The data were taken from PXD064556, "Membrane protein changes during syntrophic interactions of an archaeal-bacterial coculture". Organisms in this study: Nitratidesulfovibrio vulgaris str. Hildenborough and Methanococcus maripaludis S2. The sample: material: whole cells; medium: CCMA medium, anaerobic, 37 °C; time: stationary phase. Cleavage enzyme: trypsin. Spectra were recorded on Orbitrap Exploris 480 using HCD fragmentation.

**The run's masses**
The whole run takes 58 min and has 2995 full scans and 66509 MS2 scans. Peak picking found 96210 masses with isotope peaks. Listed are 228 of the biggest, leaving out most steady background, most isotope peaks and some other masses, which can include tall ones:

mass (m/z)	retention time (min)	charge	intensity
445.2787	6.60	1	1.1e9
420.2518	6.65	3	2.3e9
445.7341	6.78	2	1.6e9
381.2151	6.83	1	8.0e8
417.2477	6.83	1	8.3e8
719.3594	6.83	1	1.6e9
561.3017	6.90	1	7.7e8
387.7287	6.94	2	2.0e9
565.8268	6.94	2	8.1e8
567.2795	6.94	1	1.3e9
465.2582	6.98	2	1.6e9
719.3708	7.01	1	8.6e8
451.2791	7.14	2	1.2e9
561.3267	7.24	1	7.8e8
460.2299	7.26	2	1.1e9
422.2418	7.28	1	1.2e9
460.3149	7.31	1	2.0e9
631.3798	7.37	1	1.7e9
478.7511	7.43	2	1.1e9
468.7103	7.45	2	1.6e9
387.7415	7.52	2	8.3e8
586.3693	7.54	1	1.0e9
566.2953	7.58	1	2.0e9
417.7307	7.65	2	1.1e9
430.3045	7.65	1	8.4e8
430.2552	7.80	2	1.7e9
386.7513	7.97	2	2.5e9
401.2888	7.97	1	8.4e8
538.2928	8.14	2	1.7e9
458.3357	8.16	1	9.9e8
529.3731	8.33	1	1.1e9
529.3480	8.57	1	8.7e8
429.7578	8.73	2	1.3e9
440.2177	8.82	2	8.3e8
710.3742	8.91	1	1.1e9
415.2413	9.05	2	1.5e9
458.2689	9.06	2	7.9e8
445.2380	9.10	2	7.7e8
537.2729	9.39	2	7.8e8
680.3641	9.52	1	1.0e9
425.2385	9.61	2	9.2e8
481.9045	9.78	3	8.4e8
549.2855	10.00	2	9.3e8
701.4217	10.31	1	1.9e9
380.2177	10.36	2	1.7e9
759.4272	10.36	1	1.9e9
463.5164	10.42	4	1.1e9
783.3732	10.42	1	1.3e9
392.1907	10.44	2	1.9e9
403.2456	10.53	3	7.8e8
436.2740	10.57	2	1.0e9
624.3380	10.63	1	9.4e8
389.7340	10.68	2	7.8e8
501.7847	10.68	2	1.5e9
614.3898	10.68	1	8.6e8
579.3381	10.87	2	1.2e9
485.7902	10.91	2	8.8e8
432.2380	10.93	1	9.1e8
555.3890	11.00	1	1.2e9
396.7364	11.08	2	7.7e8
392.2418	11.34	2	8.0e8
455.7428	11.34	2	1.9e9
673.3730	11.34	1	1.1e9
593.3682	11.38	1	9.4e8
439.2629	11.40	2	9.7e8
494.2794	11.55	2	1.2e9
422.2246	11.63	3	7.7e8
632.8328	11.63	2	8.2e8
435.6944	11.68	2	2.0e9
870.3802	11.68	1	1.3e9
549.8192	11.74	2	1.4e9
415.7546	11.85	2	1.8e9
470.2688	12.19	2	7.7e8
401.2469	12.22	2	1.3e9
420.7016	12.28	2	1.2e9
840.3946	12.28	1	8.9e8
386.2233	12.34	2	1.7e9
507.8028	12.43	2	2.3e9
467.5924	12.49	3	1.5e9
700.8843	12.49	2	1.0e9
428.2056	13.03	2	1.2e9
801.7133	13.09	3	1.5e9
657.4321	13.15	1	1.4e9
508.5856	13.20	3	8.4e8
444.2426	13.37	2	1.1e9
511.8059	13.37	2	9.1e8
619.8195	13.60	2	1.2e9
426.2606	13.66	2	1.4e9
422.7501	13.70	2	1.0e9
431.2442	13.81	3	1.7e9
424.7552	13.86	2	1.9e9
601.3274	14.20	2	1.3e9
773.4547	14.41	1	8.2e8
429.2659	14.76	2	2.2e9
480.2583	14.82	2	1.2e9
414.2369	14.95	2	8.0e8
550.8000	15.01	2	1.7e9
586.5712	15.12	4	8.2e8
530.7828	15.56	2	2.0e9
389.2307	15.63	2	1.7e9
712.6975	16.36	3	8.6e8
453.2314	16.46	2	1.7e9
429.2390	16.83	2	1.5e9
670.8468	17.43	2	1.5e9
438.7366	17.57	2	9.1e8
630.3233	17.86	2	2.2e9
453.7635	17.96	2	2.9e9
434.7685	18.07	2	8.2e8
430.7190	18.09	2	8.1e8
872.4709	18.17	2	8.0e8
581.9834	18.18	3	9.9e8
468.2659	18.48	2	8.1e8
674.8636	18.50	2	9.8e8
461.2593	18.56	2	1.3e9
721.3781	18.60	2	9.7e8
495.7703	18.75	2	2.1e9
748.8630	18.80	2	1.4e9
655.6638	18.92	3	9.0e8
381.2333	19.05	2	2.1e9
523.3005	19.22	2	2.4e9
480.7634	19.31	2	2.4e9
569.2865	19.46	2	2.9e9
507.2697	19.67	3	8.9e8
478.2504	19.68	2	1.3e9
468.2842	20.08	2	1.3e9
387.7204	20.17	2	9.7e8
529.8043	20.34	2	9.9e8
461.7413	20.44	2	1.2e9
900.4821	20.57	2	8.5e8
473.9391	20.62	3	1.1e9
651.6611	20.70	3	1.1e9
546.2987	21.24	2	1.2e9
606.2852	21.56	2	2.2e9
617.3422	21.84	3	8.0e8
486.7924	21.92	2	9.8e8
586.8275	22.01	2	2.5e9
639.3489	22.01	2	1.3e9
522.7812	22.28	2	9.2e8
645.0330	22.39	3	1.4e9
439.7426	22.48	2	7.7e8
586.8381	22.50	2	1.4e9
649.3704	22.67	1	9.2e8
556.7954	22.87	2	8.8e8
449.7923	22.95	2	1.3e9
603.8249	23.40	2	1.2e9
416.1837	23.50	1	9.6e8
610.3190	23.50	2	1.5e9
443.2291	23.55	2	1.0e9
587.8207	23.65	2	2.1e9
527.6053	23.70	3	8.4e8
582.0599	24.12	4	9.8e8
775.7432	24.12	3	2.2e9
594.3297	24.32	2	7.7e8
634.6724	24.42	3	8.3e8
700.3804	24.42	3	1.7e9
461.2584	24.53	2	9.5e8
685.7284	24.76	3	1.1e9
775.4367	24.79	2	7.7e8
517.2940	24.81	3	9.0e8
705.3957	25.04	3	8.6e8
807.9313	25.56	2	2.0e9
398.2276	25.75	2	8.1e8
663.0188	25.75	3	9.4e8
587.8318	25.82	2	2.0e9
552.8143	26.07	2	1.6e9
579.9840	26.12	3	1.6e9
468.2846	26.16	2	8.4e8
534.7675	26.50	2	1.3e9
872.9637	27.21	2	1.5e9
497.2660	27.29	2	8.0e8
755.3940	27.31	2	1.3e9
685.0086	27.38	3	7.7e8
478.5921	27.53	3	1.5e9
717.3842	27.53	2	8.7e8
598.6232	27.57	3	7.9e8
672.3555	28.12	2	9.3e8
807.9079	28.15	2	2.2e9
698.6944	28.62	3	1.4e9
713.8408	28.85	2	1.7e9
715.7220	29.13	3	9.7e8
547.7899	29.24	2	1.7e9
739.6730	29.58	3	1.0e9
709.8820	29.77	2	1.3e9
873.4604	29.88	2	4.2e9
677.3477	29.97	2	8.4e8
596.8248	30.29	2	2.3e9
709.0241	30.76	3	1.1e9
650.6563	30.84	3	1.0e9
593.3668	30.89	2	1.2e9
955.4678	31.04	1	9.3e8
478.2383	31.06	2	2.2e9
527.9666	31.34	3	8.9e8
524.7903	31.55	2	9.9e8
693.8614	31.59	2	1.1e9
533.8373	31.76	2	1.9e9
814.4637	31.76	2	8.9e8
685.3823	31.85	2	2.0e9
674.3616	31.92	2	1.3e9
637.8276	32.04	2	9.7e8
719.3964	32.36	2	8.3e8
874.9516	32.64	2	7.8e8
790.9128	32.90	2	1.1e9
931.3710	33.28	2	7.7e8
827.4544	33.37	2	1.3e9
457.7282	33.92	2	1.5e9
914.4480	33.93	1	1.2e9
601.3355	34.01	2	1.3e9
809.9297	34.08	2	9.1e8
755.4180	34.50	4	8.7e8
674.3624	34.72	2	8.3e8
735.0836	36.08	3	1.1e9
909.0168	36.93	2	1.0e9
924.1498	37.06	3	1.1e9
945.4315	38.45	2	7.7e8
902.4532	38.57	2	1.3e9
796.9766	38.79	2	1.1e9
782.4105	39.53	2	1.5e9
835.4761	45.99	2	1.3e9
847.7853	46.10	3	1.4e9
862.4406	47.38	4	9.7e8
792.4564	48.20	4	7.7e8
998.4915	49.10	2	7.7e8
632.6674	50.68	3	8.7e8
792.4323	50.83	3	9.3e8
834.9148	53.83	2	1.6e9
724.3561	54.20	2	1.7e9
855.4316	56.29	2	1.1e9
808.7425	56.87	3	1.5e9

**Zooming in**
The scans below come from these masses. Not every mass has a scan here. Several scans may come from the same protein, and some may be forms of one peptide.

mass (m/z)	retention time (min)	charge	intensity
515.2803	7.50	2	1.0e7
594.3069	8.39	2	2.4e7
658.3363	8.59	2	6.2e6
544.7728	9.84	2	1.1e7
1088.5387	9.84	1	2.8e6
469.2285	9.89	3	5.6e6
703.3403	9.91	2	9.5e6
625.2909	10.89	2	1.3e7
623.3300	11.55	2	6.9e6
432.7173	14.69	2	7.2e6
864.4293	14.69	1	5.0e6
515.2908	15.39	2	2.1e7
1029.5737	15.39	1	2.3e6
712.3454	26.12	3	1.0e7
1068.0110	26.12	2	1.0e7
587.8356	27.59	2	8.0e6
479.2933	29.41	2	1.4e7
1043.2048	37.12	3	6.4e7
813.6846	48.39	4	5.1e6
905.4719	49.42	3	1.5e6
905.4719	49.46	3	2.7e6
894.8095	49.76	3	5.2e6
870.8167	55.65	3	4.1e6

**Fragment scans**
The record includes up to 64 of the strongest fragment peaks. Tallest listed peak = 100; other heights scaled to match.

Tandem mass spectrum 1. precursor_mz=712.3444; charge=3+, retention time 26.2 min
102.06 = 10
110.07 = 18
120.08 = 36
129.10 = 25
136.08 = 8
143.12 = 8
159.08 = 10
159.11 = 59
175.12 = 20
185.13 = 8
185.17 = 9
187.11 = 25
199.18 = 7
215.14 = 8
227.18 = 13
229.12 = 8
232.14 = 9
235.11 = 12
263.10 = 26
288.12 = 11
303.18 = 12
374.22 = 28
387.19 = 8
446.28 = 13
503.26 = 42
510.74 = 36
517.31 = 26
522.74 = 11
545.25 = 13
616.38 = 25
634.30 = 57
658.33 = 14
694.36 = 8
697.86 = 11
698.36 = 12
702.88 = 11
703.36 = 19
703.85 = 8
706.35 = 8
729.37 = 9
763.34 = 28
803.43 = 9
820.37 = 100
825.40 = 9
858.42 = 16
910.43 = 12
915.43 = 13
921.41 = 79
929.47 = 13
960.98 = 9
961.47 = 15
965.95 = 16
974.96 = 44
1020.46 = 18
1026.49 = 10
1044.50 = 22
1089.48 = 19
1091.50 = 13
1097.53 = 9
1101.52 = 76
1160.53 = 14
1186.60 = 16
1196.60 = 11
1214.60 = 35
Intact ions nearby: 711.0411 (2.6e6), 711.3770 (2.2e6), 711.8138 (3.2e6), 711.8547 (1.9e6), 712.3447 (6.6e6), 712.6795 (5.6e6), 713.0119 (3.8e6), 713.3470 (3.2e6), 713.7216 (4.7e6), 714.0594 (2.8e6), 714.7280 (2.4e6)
Matched peaks: 175.12 -> y1, 232.14 -> y2, 303.18 -> y3, 374.22 -> y4, 503.26 -> y5, 634.30 -> y6, 763.34 -> y7, 820.37 -> y8, 921.41 -> y9, 910.43 -> y18++, 974.96 -> y19++, 187.11 -> b2, 387.19 -> b4, 929.47 -> b9, 1044.50 -> b10, 1101.52 -> b11, 1214.60 -> b12, 658.33 -> b13++, 965.95 -> y19-H2O++, 1026.49 -> b10-H2O, 1196.60 -> b12-H2O, 159.11 -> a2, 1186.60 -> a12, 159.08 -> internal-SA, 215.14 -> internal-LT, 229.12 -> internal-VE, 288.12 -> internal-ESA, 102.06 -> imm(E)
Putative peptide: SVEAVRESADGLTGEMEAAGR - firm

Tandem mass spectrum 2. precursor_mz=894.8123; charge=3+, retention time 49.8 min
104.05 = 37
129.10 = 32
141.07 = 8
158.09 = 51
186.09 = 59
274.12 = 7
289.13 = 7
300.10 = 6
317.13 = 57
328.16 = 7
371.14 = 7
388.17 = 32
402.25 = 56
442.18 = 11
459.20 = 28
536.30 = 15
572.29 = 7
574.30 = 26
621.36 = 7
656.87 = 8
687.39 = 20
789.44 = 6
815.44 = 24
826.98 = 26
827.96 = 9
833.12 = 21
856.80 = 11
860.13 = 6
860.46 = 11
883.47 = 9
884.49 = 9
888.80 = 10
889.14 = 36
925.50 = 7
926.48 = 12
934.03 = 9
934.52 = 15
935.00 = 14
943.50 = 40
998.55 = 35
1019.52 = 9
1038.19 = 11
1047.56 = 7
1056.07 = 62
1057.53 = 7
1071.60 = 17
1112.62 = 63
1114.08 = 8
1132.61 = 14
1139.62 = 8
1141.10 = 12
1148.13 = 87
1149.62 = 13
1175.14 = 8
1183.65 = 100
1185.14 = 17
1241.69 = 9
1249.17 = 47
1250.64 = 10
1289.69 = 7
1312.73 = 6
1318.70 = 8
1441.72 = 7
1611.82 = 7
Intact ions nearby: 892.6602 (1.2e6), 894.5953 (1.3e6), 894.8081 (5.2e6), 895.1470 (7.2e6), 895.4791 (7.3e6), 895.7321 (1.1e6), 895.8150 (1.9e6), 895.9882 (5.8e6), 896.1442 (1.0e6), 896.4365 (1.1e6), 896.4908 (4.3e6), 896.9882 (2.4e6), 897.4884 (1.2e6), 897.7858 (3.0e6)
Matched peaks: 402.25 -> y4, 574.30 -> y6, 687.39 -> y7, 815.44 -> y8, 943.50 -> y9, 1071.60 -> y10, 536.30 -> y10++, 1241.69 -> y12, 621.36 -> y12++, 1312.73 -> y13, 656.87 -> y13++, 826.98 -> y16++, 884.49 -> y17++, 934.03 -> y18++, 998.55 -> y19++, 1056.07 -> y20++, 1112.62 -> y21++, 1148.13 -> y22++, 1183.65 -> y23++, 789.44 -> y23+++, 1249.17 -> y24++, 856.80 -> y25+++, 186.09 -> b2, 317.13 -> b3, 388.17 -> b4, 459.20 -> b5, 572.29 -> b6, 1441.72 -> b14, 1611.82 -> b16, 1141.10 -> b22++, 925.50 -> y9-H2O, 926.48 -> y9-NH3, 1047.56 -> y20-NH3++, 1139.62 -> y22-NH3++, 1175.14 -> y23-NH3++, 300.10 -> b3-NH3, 371.14 -> b4-NH3, 442.18 -> b5-NH3, 158.09 -> a2, 888.80 -> p-H2O+++, 889.14 -> p-NH3+++, 274.12 -> internal-AMA, 104.05 -> imm(M)
Putative peptide: NAMAAIDEVDRLAAGLKQQLGDLGGR - firm

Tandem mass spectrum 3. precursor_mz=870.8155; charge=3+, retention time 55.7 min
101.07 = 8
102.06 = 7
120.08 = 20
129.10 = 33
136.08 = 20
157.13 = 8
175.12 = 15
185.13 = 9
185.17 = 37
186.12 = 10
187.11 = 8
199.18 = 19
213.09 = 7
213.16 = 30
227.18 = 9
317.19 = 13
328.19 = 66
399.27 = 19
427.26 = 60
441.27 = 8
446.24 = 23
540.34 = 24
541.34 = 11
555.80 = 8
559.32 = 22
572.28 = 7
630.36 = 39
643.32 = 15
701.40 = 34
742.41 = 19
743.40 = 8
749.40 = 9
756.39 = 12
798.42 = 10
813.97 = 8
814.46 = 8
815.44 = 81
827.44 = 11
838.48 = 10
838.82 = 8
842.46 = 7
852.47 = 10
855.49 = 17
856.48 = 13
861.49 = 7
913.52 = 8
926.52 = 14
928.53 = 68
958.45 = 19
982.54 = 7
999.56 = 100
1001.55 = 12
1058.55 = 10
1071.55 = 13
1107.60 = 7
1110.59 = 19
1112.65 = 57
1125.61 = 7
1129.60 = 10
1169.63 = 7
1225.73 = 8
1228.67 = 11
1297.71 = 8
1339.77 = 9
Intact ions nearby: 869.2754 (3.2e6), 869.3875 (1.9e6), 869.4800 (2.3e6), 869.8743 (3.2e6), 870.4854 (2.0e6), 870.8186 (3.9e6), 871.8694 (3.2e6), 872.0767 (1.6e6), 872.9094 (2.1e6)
Matched peaks: 175.12 -> y1, 317.19 -> y3, 446.24 -> y4, 559.32 -> y5, 630.36 -> y6, 701.40 -> y7, 815.44 -> y8, 928.53 -> y9, 999.56 -> y10, 1112.65 -> y11, 1225.73 -> y12, 1339.77 -> y13, 842.46 -> y16++, 213.16 -> b2, 328.19 -> b3, 427.26 -> b4, 540.34 -> b5, 742.41 -> b7, 855.49 -> b8, 926.52 -> b9, 982.54 -> y10-NH3, 185.17 -> a2, 157.13 -> internal-IA-CO, 185.13 -> internal-IA, 199.18 -> internal-LL-CO, 227.18 -> internal-LL, 441.27 -> internal-IDVI, 101.07 -> imm(Q), 102.06 -> imm(E)
Putative peptide: VIDVISDIADQTNLLALNAAIEAAR at M+1 - firm

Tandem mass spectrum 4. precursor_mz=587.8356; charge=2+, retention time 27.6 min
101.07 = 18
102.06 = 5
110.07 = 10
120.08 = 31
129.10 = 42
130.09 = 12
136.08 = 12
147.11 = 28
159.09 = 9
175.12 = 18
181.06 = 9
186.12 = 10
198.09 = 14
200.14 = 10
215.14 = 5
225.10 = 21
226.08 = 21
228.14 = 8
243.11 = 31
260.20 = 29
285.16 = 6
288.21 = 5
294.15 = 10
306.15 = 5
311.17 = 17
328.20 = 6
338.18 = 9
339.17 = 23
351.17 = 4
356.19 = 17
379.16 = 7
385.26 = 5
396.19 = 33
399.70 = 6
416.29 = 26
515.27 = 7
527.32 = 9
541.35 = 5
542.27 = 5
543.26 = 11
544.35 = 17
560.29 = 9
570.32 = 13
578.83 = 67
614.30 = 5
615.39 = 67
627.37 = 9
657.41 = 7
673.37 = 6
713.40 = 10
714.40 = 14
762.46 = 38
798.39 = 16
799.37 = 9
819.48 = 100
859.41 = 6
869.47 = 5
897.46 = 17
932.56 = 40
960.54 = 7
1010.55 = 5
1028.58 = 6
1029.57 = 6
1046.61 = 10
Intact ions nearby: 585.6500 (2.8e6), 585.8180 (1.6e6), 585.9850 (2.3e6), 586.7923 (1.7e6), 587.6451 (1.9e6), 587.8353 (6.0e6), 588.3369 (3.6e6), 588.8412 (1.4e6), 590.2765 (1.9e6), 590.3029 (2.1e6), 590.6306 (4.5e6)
Matched peaks: 147.11 -> y1, 260.20 -> y2, 416.29 -> y4, 544.35 -> y5, 615.39 -> y6, 762.46 -> y7, 819.48 -> y8, 932.56 -> y9, 1046.61 -> y10, 243.11 -> b2, 356.19 -> b3, 560.29 -> b5, 129.10 -> y1-H2O, 130.09 -> y1-NH3, 527.32 -> y5-NH3, 225.10 -> b2-H2O, 226.08 -> b2-NH3, 338.18 -> b3-H2O, 339.17 -> b3-NH3, 396.19 -> b4-NH3, 542.27 -> b5-H2O, 543.26 -> b5-NH3, 614.30 -> b6-NH3, 798.39 -> b8-H2O, 799.37 -> b8-NH3, 897.46 -> b9-H2O, 1010.55 -> b10-H2O, 101.07 -> a1, 328.20 -> a3, 578.83 -> p-H2O++, 200.14 -> internal-NL-CO, 228.14 -> internal-NL, 285.16 -> internal-NLG, 120.08 -> imm(F)
Putative peptide: QNLGFAQGVLK - firm

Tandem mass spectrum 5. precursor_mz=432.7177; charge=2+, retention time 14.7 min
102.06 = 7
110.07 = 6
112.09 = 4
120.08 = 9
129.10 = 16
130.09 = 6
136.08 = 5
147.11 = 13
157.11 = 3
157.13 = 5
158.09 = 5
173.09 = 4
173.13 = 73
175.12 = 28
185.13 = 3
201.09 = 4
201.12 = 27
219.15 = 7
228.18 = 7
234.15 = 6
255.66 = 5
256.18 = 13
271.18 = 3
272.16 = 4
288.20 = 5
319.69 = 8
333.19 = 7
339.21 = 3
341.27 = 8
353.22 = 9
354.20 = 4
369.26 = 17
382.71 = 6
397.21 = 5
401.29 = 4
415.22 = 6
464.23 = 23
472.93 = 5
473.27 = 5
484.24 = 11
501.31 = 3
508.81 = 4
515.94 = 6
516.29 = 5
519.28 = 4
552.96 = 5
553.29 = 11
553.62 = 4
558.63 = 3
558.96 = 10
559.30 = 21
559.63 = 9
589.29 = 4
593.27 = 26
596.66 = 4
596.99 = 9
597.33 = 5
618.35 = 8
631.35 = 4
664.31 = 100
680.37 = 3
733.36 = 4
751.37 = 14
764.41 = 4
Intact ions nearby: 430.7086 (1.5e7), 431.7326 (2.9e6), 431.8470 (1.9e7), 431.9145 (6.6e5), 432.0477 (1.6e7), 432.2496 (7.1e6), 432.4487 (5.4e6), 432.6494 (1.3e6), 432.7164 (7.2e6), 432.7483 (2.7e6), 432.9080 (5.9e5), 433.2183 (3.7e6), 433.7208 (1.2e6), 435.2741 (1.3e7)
Matched peaks: 175.12 -> y1, 333.19 -> y3, 464.23 -> y4, 593.27 -> y5, 664.31 -> y6, 201.12 -> b2, 272.16 -> b3, 157.11 -> y1-H2O, 158.09 -> y1-NH3, 173.13 -> a2, 157.13 -> internal-LA-CO, 173.09 -> internal-AE-CO, 185.13 -> internal-LA, 201.09 -> internal-AE, 102.06 -> imm(E), 112.09 -> imm(R-NH3)
Putative peptide: SLAEMTGR - firm

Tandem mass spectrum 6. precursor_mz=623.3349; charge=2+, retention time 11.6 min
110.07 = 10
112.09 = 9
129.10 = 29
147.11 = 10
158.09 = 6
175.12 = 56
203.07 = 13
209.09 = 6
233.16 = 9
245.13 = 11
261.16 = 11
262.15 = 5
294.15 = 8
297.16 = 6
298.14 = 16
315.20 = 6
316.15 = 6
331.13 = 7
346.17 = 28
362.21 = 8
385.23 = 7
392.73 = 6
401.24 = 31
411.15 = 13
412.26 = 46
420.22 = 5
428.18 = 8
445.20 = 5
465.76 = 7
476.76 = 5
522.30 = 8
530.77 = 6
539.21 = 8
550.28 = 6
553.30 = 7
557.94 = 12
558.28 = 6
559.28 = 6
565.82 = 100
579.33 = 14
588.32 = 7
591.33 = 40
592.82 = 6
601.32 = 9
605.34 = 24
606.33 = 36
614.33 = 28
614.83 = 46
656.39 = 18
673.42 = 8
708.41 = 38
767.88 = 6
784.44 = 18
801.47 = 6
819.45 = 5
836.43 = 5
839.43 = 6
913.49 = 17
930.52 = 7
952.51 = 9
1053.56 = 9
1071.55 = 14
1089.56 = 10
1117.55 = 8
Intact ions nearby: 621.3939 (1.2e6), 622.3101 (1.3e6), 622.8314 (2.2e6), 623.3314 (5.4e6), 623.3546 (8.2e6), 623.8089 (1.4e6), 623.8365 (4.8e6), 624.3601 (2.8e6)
Matched peaks: 175.12 -> y1, 801.47 -> y7, 401.24 -> y7++, 465.76 -> y8++, 522.30 -> y9++, 565.82 -> y10++, 203.07 -> b2, 316.15 -> b3, 445.20 -> b4, 1071.55 -> b10, 158.09 -> y1-NH3, 385.23 -> y3-NH3, 656.39 -> y6-NH3, 784.44 -> y7-NH3, 392.73 -> y7-NH3++, 913.49 -> y8-NH3, 298.14 -> b3-H2O, 614.33 -> p-H2O++, 112.09 -> imm(R-NH3)
Putative peptide: DSIEQGTIARR - firm

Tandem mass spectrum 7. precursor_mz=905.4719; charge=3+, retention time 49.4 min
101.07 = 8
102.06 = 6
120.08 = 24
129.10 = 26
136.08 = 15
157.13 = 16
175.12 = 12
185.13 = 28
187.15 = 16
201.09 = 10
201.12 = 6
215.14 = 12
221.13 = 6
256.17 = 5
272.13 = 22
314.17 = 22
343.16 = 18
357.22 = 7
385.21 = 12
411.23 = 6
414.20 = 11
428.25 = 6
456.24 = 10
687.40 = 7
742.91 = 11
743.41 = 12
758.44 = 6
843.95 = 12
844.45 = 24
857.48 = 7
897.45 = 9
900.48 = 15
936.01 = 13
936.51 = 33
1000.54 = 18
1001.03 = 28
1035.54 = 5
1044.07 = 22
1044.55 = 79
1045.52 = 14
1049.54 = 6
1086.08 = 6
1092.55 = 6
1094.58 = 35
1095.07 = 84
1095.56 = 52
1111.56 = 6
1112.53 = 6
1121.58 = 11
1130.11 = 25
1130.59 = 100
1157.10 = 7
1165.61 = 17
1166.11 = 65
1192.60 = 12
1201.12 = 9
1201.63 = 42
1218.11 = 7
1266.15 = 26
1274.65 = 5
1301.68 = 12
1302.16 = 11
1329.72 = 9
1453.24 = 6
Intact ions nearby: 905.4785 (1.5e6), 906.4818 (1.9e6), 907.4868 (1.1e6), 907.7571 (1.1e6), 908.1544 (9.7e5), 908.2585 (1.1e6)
Matched peaks: 175.12 -> y1, 857.48 -> y8, 742.91 -> y14++, 843.95 -> y16++, 900.48 -> y17++, 936.01 -> y18++, 1000.54 -> y19++, 1094.58 -> y21++, 1165.61 -> y23++, 1201.12 -> y24++, 185.13 -> b2, 314.17 -> b3, 385.21 -> b4, 456.24 -> b5, 1092.55 -> b23++, 1157.10 -> b24++, 1035.54 -> y20-NH3++, 1121.58 -> y22-NH3++, 1192.60 -> y24-NH3++, 157.13 -> a2, 357.22 -> a4, 428.25 -> a5, 256.17 -> internal-AAL, 272.13 -> internal-AEA, 343.16 -> internal-AEAA, 101.07 -> imm(Q), 102.06 -> imm(E), 743.41 -> y14++ isotope, 1095.07 -> y21++ isotope
Putative peptide: IAEAAATSEAISDEVARTAAALAEQVR - firm

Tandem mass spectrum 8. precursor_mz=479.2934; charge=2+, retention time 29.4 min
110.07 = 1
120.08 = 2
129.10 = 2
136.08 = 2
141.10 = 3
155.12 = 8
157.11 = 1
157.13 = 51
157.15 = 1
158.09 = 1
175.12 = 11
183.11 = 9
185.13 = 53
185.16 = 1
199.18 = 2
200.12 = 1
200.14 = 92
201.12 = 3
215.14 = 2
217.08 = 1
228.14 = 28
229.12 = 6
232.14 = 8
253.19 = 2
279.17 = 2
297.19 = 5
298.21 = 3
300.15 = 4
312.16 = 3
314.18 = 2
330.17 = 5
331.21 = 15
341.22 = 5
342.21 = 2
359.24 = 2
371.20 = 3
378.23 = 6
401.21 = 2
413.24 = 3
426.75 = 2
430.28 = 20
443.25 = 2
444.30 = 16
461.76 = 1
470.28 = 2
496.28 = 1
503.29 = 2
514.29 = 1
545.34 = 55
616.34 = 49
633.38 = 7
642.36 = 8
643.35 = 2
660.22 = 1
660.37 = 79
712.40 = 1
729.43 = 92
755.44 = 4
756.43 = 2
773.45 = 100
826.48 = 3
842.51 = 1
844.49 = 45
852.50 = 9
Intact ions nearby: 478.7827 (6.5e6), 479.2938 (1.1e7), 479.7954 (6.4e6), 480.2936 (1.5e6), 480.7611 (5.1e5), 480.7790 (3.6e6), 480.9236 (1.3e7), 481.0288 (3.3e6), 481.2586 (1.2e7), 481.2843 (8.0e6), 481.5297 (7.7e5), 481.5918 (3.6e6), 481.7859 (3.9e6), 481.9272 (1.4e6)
Matched peaks: 175.12 -> y1, 232.14 -> y2, 331.21 -> y3, 444.30 -> y4, 545.34 -> y5, 660.37 -> y6, 773.45 -> y7, 844.49 -> y8, 185.13 -> b2, 298.21 -> b3, 413.24 -> b4, 514.29 -> b5, 157.11 -> y1-H2O, 158.09 -> y1-NH3, 314.18 -> y3-NH3, 642.36 -> y6-H2O, 755.44 -> y7-H2O, 756.43 -> y7-NH3, 378.23 -> y7-H2O++, 826.48 -> y8-H2O, 496.28 -> b5-H2O, 157.13 -> a2, 201.12 -> internal-LD-CO, 215.14 -> internal-TL, 217.08 -> internal-DT, 229.12 -> internal-LD, 300.15 -> internal-ALD, 312.16 -> internal-LDT-H2O, 330.17 -> internal-LDT, 401.21 -> internal-ALDT
Putative peptide: LALDTLVGR - firm

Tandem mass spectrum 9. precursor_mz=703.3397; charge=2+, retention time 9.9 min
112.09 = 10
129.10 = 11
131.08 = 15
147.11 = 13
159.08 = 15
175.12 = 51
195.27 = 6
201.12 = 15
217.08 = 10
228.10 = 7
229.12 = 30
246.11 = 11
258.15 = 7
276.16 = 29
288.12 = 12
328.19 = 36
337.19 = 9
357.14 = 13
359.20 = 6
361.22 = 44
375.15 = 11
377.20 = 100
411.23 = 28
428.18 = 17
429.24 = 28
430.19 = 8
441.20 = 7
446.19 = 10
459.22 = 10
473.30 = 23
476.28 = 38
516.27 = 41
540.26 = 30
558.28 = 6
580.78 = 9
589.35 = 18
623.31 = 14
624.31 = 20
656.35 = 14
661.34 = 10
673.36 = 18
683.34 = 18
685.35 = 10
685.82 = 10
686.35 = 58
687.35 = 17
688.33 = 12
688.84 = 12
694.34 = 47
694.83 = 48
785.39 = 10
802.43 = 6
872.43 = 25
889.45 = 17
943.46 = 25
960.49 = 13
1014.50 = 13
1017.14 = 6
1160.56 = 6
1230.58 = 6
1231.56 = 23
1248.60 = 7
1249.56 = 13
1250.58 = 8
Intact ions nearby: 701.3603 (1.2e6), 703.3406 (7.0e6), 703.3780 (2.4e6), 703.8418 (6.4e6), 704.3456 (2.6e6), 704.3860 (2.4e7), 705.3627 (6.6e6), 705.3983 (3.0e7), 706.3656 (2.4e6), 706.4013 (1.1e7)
Matched peaks: 175.12 -> y1, 473.30 -> y4, 673.36 -> y6, 889.45 -> y8, 960.49 -> y9, 516.27 -> y10++, 1160.56 -> y11, 580.78 -> y11++, 624.31 -> y12++, 159.08 -> b2, 246.11 -> b3, 375.15 -> b4, 446.19 -> b5, 1231.56 -> b13, 656.35 -> y6-NH3, 785.39 -> y7-NH3, 872.43 -> y8-NH3, 943.46 -> y9-NH3, 1014.50 -> y10-NH3, 1230.58 -> y12-NH3, 228.10 -> b3-H2O, 357.14 -> b4-H2O, 428.18 -> b5-H2O, 131.08 -> a2, 694.34 -> p-H2O++, 694.83 -> p-NH3++, 217.08 -> internal-SE, 288.12 -> internal-ASE, 112.09 -> imm(R-NH3)
Putative peptide: SASEAASEAEAARR - firm

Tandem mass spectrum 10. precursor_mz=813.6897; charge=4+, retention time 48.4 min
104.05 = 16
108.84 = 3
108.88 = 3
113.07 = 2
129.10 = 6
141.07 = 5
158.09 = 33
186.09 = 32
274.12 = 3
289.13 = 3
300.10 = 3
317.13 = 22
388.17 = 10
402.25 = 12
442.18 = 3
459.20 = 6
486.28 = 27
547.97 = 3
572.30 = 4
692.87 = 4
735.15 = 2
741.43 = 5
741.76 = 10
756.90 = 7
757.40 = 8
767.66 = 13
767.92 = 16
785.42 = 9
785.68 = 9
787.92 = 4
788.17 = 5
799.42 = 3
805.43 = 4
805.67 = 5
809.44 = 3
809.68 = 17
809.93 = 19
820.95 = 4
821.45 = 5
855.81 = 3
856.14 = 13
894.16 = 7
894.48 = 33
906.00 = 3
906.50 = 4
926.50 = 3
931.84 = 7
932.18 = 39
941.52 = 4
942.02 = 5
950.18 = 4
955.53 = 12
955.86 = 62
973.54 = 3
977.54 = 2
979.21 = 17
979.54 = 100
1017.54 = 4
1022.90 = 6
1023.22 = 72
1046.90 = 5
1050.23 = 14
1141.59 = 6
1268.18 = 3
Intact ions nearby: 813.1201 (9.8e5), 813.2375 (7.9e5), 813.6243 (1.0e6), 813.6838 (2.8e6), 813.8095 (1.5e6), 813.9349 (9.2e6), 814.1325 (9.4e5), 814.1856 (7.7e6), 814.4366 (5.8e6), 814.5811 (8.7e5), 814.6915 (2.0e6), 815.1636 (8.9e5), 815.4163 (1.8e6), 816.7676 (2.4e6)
Relative to scan 2, this peptide measures about 569.31 Da heavier. Recurring here: scan 2's b2, b3, b4, b5 and b6. Shifted by that mass, divided by the ion's charge: scan 2's y10++ to 820.95 (y16++ here), y12++ to 906.00 (y18++ here), y13++ to 941.52 (y19++ here), y23+++ to 979.21 (y29+++ here).
Matched peaks: 402.25 -> y4, 486.28 -> y10++, 692.87 -> y14++, 756.90 -> y15++, 820.95 -> y16++, 906.00 -> y18++, 941.52 -> y19++, 741.43 -> y22+++, 855.81 -> y25+++, 894.16 -> y26+++, 931.84 -> y27+++, 955.53 -> y28+++, 979.21 -> y29+++, 186.09 -> b2, 317.13 -> b3, 388.17 -> b4, 459.20 -> b5, 572.30 -> b6, 300.10 -> b3-NH3, 442.18 -> b5-NH3, 158.09 -> a2, 289.13 -> a3, 274.12 -> internal-AMA, 104.05 -> imm(M), 741.76 -> y22+++ isotope, 757.40 -> y15++ isotope, 821.45 -> y16++ isotope, 906.50 -> y18++ isotope, 942.02 -> y19++ isotope
Putative peptide: NAMAAIDEVDRLAAGLKQQLGDLGGRADGIGR - good

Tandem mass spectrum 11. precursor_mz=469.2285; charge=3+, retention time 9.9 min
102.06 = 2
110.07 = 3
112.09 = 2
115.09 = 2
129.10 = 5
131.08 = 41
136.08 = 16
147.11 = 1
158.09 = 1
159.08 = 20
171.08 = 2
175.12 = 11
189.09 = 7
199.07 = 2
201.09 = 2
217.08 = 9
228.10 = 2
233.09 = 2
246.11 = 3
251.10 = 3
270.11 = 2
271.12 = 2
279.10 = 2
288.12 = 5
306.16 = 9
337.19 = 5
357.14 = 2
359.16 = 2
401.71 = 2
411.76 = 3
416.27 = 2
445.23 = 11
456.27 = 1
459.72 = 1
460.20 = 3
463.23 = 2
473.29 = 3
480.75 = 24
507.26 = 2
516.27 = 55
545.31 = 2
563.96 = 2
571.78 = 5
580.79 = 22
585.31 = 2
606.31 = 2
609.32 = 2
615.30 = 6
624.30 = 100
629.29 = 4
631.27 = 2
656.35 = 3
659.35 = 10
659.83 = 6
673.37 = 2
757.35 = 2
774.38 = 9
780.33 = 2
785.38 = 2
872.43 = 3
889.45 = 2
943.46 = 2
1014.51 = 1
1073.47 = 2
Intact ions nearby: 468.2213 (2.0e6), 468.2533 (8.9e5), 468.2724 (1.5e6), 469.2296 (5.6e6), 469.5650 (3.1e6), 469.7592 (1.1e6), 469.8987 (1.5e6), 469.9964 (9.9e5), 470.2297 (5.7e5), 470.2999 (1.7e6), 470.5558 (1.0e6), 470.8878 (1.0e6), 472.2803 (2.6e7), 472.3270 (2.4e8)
The same neutral mass as scan 9, in a different charge state and at about the same time. The peaks in common include scan 9's b3, y1, y4, y6, y8, y10++, y11++ and y12++.
Matched peaks: 175.12 -> y1, 473.29 -> y4, 673.37 -> y6, 337.19 -> y6++, 401.71 -> y7++, 889.45 -> y8, 445.23 -> y8++, 480.75 -> y9++, 516.27 -> y10++, 580.79 -> y11++, 624.30 -> y12++, 659.83 -> y13++, 159.08 -> b2, 246.11 -> b3, 158.09 -> y1-NH3, 456.27 -> y4-NH3, 585.31 -> y5-NH3, 656.35 -> y6-NH3, 872.43 -> y8-NH3, 943.46 -> y9-NH3, 1014.51 -> y10-NH3, 507.26 -> y10-H2O++, 571.78 -> y11-H2O++, 615.30 -> y12-H2O++, 228.10 -> b3-H2O, 357.14 -> b4-H2O, 131.08 -> a2, 463.23 -> p-H2O+++, 189.09 -> internal-SE-CO, 199.07 -> internal-SE-H2O, 201.09 -> internal-EA, 217.08 -> internal-SE, 270.11 -> internal-ASE-H2O, 288.12 -> internal-ASE, 359.16 -> internal-ASEA, 102.06 -> imm(E), 112.09 -> imm(R-NH3)
Putative peptide: SASEAASEAEAARR - firm

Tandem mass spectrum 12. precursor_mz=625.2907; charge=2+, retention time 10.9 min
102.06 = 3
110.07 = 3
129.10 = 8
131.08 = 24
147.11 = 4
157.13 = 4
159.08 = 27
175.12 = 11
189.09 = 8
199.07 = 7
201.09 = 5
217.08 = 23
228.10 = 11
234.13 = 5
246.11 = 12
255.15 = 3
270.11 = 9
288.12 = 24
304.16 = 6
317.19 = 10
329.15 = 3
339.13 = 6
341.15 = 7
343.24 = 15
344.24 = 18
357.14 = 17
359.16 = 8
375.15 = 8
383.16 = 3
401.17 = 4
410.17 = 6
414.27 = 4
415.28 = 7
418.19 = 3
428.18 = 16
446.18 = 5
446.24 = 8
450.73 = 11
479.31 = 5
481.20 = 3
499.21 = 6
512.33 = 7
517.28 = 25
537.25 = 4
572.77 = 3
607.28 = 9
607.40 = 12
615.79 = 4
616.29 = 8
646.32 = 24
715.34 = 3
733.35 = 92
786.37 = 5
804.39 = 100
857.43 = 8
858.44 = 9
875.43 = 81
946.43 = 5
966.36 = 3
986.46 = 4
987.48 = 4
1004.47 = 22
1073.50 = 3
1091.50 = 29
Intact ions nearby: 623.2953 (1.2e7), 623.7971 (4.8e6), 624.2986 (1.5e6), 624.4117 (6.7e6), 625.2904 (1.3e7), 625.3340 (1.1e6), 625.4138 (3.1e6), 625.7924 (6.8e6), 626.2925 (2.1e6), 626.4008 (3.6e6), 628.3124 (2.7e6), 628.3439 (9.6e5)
Compared with scan 11, this peptide measures about 156.10 Da lighter. The peaks in common include that scan's b2, b3 and y1. Moved by the same mass: that scan's y4 to 317.19 (y3 here), y6 to 517.28 (y5 here), y8 to 733.35 (y7 here).
Matched peaks: 175.12 -> y1, 317.19 -> y3, 446.24 -> y4, 517.28 -> y5, 646.32 -> y6, 733.35 -> y7, 804.39 -> y8, 875.43 -> y9, 1004.47 -> y10, 1091.50 -> y11, 159.08 -> b2, 246.11 -> b3, 375.15 -> b4, 715.34 -> y7-H2O, 786.37 -> y8-H2O, 986.46 -> y10-H2O, 1073.50 -> y11-H2O, 537.25 -> y11-H2O++, 572.77 -> y12-H2O++, 228.10 -> b3-H2O, 357.14 -> b4-H2O, 428.18 -> b5-H2O, 499.21 -> b6-H2O, 131.08 -> a2, 616.29 -> p-H2O++, 189.09 -> internal-SE-CO, 199.07 -> internal-SE-H2O, 201.09 -> internal-EA, 217.08 -> internal-SE, 270.11 -> internal-ASE-H2O, 288.12 -> internal-ASE, 359.16 -> internal-ASEA, 401.17 -> internal-EAEA, 102.06 -> imm(E)
Putative peptide: SASEAASEAEAAR - firm

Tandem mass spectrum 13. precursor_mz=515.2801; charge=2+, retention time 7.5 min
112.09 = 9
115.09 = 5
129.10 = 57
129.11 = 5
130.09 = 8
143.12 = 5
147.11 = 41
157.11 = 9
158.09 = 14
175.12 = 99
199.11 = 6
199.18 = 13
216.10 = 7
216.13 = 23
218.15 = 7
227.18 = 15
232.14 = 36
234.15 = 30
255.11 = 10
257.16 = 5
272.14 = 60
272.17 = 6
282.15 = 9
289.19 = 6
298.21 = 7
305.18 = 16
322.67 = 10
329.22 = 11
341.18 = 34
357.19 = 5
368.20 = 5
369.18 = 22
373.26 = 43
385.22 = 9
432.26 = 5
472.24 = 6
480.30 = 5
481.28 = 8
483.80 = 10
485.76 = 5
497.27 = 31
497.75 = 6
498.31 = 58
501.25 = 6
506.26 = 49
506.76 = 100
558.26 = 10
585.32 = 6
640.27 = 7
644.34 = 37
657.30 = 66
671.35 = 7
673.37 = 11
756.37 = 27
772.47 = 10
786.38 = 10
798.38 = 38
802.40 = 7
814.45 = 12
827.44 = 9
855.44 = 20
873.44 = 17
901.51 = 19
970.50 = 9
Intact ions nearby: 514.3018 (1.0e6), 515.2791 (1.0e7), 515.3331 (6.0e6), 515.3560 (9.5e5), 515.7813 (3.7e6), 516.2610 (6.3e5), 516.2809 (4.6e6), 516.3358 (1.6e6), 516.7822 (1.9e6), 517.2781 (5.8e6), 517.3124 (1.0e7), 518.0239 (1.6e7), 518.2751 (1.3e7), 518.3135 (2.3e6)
Matched peaks: 175.12 -> y1, 373.26 -> y3, 673.37 -> y7, 802.40 -> y8, 873.44 -> y9, 357.19 -> b3, 657.30 -> b7, 756.37 -> b8, 855.44 -> b9, 157.11 -> y1-H2O, 158.09 -> y1-NH3, 257.16 -> y2-NH3, 640.27 -> b7-NH3, 129.11 -> a1, 827.44 -> a9, 506.76 -> p-NH3++, 112.09 -> imm(R-NH3)
Putative peptide: RAEGGADVVR - firm
Probably co-isolated: SRDLGPGDGR, 2+, precursor 515.26. Ions: 232.14 -> y2, 501.25 -> y5, 671.35 -> y7, 786.38 -> y8, 798.38 -> b8

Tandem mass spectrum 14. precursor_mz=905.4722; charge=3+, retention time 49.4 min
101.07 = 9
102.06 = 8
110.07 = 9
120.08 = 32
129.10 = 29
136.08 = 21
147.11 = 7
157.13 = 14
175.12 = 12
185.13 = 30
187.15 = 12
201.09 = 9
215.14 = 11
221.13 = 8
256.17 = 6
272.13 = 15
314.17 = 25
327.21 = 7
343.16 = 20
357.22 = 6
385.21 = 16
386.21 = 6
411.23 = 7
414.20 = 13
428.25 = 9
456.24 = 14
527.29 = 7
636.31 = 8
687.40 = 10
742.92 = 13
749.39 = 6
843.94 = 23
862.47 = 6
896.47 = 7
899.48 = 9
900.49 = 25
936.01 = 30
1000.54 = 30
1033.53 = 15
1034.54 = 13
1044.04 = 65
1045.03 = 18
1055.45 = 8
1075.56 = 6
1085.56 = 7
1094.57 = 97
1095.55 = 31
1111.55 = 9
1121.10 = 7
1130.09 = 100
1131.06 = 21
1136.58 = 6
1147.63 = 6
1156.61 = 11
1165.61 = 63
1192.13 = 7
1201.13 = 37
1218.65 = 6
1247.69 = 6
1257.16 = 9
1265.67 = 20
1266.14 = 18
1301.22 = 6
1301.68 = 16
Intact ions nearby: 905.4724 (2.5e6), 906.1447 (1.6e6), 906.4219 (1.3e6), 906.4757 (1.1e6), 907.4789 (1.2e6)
Same precursor as scan 7 and at about the same time. The peaks in common include that scan's y14++, y16++, y17++, y18++, y19++, y21++, y23++ and y24++.
Matched peaks: 175.12 -> y1, 742.92 -> y14++, 843.94 -> y16++, 900.49 -> y17++, 936.01 -> y18++, 1000.54 -> y19++, 1044.04 -> y20++, 1094.57 -> y21++, 1130.09 -> y22++, 1165.61 -> y23++, 1201.13 -> y24++, 1265.67 -> y25++, 185.13 -> b2, 314.17 -> b3, 385.21 -> b4, 456.24 -> b5, 527.29 -> b6, 1085.56 -> y21-H2O++, 1121.10 -> y22-H2O++, 1156.61 -> y23-H2O++, 1192.13 -> y24-H2O++, 157.13 -> a2, 357.22 -> a4, 428.25 -> a5, 899.48 -> p-H2O+++, 201.09 -> internal-AE, 256.17 -> internal-AAL, 272.13 -> internal-AEA, 327.21 -> internal-AAAL, 343.16 -> internal-AEAA, 101.07 -> imm(Q), 102.06 -> imm(E)
Putative peptide: IAEAAATSEAISDEVARTAAALAEQVR - good

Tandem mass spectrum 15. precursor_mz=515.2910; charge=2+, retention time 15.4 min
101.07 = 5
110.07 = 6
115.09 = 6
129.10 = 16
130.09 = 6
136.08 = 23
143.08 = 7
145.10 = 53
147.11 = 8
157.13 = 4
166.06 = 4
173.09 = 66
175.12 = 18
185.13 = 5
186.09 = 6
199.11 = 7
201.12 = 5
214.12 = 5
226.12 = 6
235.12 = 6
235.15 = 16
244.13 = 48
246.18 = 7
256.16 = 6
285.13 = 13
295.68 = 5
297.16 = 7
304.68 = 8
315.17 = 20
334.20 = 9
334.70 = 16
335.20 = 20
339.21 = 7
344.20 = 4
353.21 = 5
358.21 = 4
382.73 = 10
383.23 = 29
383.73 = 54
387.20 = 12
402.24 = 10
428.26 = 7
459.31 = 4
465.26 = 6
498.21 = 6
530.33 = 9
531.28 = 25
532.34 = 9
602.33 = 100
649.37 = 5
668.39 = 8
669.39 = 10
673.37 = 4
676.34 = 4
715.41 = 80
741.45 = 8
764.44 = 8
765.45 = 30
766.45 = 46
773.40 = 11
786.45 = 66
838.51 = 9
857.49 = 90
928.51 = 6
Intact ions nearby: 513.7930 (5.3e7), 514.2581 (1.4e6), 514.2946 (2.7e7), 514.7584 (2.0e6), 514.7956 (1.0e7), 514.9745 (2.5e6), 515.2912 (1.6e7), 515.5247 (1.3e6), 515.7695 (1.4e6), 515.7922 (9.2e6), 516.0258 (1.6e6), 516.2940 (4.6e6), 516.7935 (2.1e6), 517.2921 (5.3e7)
Matched peaks: 175.12 -> y1, 602.33 -> y5, 715.41 -> y6, 358.21 -> y6++, 786.45 -> y7, 857.49 -> y8, 173.09 -> b2, 244.13 -> b3, 315.17 -> b4, 428.26 -> b5, 226.12 -> b3-H2O, 297.16 -> b4-H2O, 145.10 -> a2, 115.09 -> internal-AA-CO, 143.08 -> internal-AA, 157.13 -> internal-AL-CO, 185.13 -> internal-AL, 214.12 -> internal-AAA, 256.16 -> internal-AAL, 101.07 -> imm(Q)
Putative peptide: TAAALAEQVR - firm

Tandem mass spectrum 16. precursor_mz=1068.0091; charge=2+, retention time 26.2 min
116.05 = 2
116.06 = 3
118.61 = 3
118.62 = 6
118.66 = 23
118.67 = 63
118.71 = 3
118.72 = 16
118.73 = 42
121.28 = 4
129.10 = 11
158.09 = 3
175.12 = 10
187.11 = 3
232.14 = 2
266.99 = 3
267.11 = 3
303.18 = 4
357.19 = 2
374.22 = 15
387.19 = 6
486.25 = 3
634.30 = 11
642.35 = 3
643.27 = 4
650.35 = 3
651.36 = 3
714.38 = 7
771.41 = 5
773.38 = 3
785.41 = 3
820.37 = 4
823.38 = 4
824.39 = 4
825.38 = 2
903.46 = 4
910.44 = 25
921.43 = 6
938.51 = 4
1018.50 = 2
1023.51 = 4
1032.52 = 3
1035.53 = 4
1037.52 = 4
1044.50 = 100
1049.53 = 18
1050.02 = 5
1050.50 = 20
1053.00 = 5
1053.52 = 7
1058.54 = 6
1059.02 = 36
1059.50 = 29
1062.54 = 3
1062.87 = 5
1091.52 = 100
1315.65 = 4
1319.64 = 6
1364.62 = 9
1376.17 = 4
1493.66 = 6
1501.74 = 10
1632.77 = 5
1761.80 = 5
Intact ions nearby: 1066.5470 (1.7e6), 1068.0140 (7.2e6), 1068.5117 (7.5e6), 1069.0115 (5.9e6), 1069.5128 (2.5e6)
Same neutral mass as scan 1, in a different charge state and at about the same time. The peaks in common include that scan's y1, y2, y3, y4, y6, y8, y9 and y18++.
Matched peaks: 175.12 -> y1, 232.14 -> y2, 303.18 -> y3, 374.22 -> y4, 634.30 -> y6, 820.37 -> y8, 921.43 -> y9, 1091.52 -> y11, 1364.62 -> y14, 1493.66 -> y15, 825.38 -> y16++, 910.44 -> y18++, 187.11 -> b2, 387.19 -> b4, 486.25 -> b5, 642.35 -> b6, 771.41 -> b7, 1044.50 -> b10, 1315.65 -> b13, 1501.74 -> b15, 1632.77 -> b16, 1761.80 -> b17, 158.09 -> y1-NH3, 357.19 -> y4-NH3, 1059.02 -> p-H2O++, 1059.50 -> p-NH3++
Putative peptide: SVEAVRESADGLTGEMEAAGR - firm

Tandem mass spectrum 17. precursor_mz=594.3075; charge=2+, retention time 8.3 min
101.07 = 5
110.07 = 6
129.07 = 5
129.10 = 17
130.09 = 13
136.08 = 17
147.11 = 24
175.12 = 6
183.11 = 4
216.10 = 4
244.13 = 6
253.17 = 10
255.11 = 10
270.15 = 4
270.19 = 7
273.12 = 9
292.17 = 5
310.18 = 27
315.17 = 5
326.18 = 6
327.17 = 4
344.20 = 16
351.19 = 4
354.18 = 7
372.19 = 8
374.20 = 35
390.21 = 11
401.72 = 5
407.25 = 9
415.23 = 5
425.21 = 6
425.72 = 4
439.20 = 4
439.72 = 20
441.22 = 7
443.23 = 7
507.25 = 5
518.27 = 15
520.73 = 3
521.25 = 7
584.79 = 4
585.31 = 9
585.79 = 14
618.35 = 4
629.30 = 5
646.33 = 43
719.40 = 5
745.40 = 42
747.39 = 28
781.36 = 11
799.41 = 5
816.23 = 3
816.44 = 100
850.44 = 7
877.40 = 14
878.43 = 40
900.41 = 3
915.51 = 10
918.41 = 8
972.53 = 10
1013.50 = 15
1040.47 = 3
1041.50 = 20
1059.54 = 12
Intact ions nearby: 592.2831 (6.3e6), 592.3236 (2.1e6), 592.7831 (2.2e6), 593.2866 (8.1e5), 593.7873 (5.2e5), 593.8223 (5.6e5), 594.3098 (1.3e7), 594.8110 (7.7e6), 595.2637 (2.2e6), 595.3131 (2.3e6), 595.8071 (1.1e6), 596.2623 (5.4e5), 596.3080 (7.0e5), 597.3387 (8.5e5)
Matched peaks: 175.12 -> y1, 390.21 -> y3, 518.27 -> y4, 646.33 -> y5, 745.40 -> y6, 816.44 -> y7, 915.51 -> y8, 972.53 -> y9, 1059.54 -> y10, 129.07 -> b2, 216.10 -> b3, 273.12 -> b4, 372.19 -> b5, 443.23 -> b6, 1013.50 -> b11, 629.30 -> y5-NH3, 799.41 -> y7-NH3, 255.11 -> b4-H2O, 354.18 -> b5-H2O, 425.21 -> b6-H2O, 101.07 -> a2, 344.20 -> a5, 415.23 -> a6, 585.31 -> p-H2O++, 585.79 -> p-NH3++, 244.13 -> internal-SGV, 315.17 -> internal-ASGV
Putative peptide: GASGVAVQQSQR - good
Probably co-isolated: IRHPNEMYK, 2+, precursor 594.31. Ions: 147.11 -> y1, 270.19 -> b2, 310.18 -> y2, 407.25 -> b3, 441.22 -> y3, 618.35 -> b5, 747.39 -> b6, 781.36 -> y6, 878.43 -> b7, 918.41 -> y7, 1041.50 -> b8

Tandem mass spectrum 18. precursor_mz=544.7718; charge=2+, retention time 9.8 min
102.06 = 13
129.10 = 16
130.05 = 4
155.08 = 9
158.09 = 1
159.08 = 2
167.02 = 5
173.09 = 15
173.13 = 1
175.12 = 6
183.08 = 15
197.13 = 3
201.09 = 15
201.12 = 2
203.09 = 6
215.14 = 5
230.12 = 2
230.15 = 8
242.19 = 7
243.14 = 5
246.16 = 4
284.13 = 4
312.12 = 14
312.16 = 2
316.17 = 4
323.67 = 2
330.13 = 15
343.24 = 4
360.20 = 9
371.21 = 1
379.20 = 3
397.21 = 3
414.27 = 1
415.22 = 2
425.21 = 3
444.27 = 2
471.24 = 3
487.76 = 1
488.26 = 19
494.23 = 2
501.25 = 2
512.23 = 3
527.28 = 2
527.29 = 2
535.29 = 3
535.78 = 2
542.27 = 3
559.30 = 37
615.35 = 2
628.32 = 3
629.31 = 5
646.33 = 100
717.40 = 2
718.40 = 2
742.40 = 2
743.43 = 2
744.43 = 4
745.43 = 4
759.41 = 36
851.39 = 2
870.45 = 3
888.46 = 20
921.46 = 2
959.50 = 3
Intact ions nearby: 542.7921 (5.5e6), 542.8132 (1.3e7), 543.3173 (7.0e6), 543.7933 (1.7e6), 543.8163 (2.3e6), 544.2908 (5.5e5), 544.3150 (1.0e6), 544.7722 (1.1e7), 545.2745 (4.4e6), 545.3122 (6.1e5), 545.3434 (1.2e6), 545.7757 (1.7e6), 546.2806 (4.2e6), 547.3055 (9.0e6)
Matched peaks: 175.12 -> y1, 246.16 -> y2, 360.20 -> y3, 488.26 -> y4, 559.30 -> y5, 646.33 -> y6, 323.67 -> y6++, 759.41 -> y7, 888.46 -> y8, 959.50 -> y9, 201.09 -> b2, 330.13 -> b3, 158.09 -> y1-NH3, 471.24 -> y4-NH3, 542.27 -> y5-NH3, 628.32 -> y6-H2O, 629.31 -> y6-NH3, 371.21 -> y7-H2O++, 870.45 -> y8-H2O, 183.08 -> b2-H2O, 312.12 -> b3-H2O, 425.21 -> b4-H2O, 512.23 -> b5-H2O, 102.06 -> a1, 173.09 -> a2, 159.08 -> internal-SA, 173.13 -> internal-LS-CO, 201.12 -> internal-LS, 215.14 -> internal-EL-CO, 243.14 -> internal-EL
Putative peptide: EAELSAQNAR - firm

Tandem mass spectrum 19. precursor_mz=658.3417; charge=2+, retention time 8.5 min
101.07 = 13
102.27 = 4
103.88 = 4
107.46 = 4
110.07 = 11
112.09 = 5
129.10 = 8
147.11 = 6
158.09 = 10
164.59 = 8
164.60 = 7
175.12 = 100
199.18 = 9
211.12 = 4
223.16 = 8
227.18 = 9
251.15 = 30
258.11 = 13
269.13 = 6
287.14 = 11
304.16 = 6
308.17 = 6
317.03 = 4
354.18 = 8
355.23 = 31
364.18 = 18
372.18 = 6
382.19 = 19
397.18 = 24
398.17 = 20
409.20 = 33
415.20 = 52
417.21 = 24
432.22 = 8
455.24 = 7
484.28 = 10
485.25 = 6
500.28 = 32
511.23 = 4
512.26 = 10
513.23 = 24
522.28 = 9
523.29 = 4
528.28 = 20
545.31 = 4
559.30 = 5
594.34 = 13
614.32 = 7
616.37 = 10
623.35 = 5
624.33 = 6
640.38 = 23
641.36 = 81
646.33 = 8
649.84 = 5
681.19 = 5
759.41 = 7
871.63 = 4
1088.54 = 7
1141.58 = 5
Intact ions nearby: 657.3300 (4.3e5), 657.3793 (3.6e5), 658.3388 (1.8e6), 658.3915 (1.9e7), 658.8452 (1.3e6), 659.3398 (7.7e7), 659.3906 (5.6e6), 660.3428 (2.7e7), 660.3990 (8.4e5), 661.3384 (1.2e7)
Against scan 18, this peptide measures about 227.14 Da heavier. Shared peaks include scan 18's y1, y5, y6 and y7.
Matched peaks: 175.12 -> y1, 559.30 -> y5, 646.33 -> y6, 759.41 -> y7, 1088.54 -> y10, 1141.58 -> b11, 158.09 -> y1-NH3, 614.32 -> y11-NH3++, 211.12 -> b2-NH3, 649.84 -> p-NH3++, 101.07 -> imm(Q), 112.09 -> imm(R-NH3)
Putative peptide: AREAELSAQNAR - fair

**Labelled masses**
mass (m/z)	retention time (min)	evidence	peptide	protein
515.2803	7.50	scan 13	RAEGGADVVR	Methyl-accepting chemotaxis protein (Q72EB0)
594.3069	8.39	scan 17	GASGVAVQQSQR	Methyl-accepting chemotaxis protein (Q72EB0)
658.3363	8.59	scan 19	AREAELSAQNAR (uncertain)	Methyl-accepting chemotaxis protein (Q72EB0), if the peptide is right
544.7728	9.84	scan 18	EAELSAQNAR	Methyl-accepting chemotaxis protein (Q72EB0)
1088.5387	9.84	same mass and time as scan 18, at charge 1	EAELSAQNAR	Methyl-accepting chemotaxis protein (Q72EB0)
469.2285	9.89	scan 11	SASEAASEAEAARR	Methyl-accepting chemotaxis protein (Q72EB0)
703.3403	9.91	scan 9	SASEAASEAEAARR	Methyl-accepting chemotaxis protein (Q72EB0)
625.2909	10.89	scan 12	SASEAASEAEAAR	Methyl-accepting chemotaxis protein (Q72EB0)
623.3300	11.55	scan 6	DSIEQGTIARR	Methyl-accepting chemotaxis protein (Q72EB0)
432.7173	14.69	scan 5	SLAEMTGR	Methyl-accepting chemotaxis protein (Q72EB0)
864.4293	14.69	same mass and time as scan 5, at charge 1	SLAEMTGR	Methyl-accepting chemotaxis protein (Q72EB0)
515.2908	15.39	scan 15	TAAALAEQVR	Methyl-accepting chemotaxis protein (Q72EB0)
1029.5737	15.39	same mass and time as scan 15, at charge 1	TAAALAEQVR	Methyl-accepting chemotaxis protein (Q72EB0)
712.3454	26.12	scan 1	SVEAVRESADGLTGEMEAAGR	Methyl-accepting chemotaxis protein (Q72EB0)
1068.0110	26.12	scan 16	SVEAVRESADGLTGEMEAAGR	Methyl-accepting chemotaxis protein (Q72EB0)
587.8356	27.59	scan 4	QNLGFAQGVLK	Methyl-accepting chemotaxis protein (Q72EB0)
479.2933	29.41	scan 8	LALDTLVGR	Methyl-accepting chemotaxis protein (Q72EB0)
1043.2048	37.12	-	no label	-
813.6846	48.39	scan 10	NAMAAIDEVDRLAAGLKQQLGDLGGRADGIGR	Methyl-accepting chemotaxis protein (Q72EB0)
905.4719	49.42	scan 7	IAEAAATSEAISDEVARTAAALAEQVR	Methyl-accepting chemotaxis protein (Q72EB0)
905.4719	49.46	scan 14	IAEAAATSEAISDEVARTAAALAEQVR	Methyl-accepting chemotaxis protein (Q72EB0)
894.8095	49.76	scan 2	NAMAAIDEVDRLAAGLKQQLGDLGGR	Methyl-accepting chemotaxis protein (Q72EB0)
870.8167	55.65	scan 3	VIDVISDIADQTNLLALNAAIEAAR at M+1	Methyl-accepting chemotaxis protein (Q72EB0)

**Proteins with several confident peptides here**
- Scans 1, 2, 3, 4, 5, 6, 7, 8, 9, 10, 11, 12, 13, 14, 15, 16, 17 and 18: 15 peptides of Methyl-accepting chemotaxis protein (DVU_0668, Q72EB0, Nitratidesulfovibrio vulgaris). These scans cover residues 104-112, 115-125, 181-191, 236-284, 305-385, 487-507 and 511-518 of its 528 residues. Scan 19 may belong here too.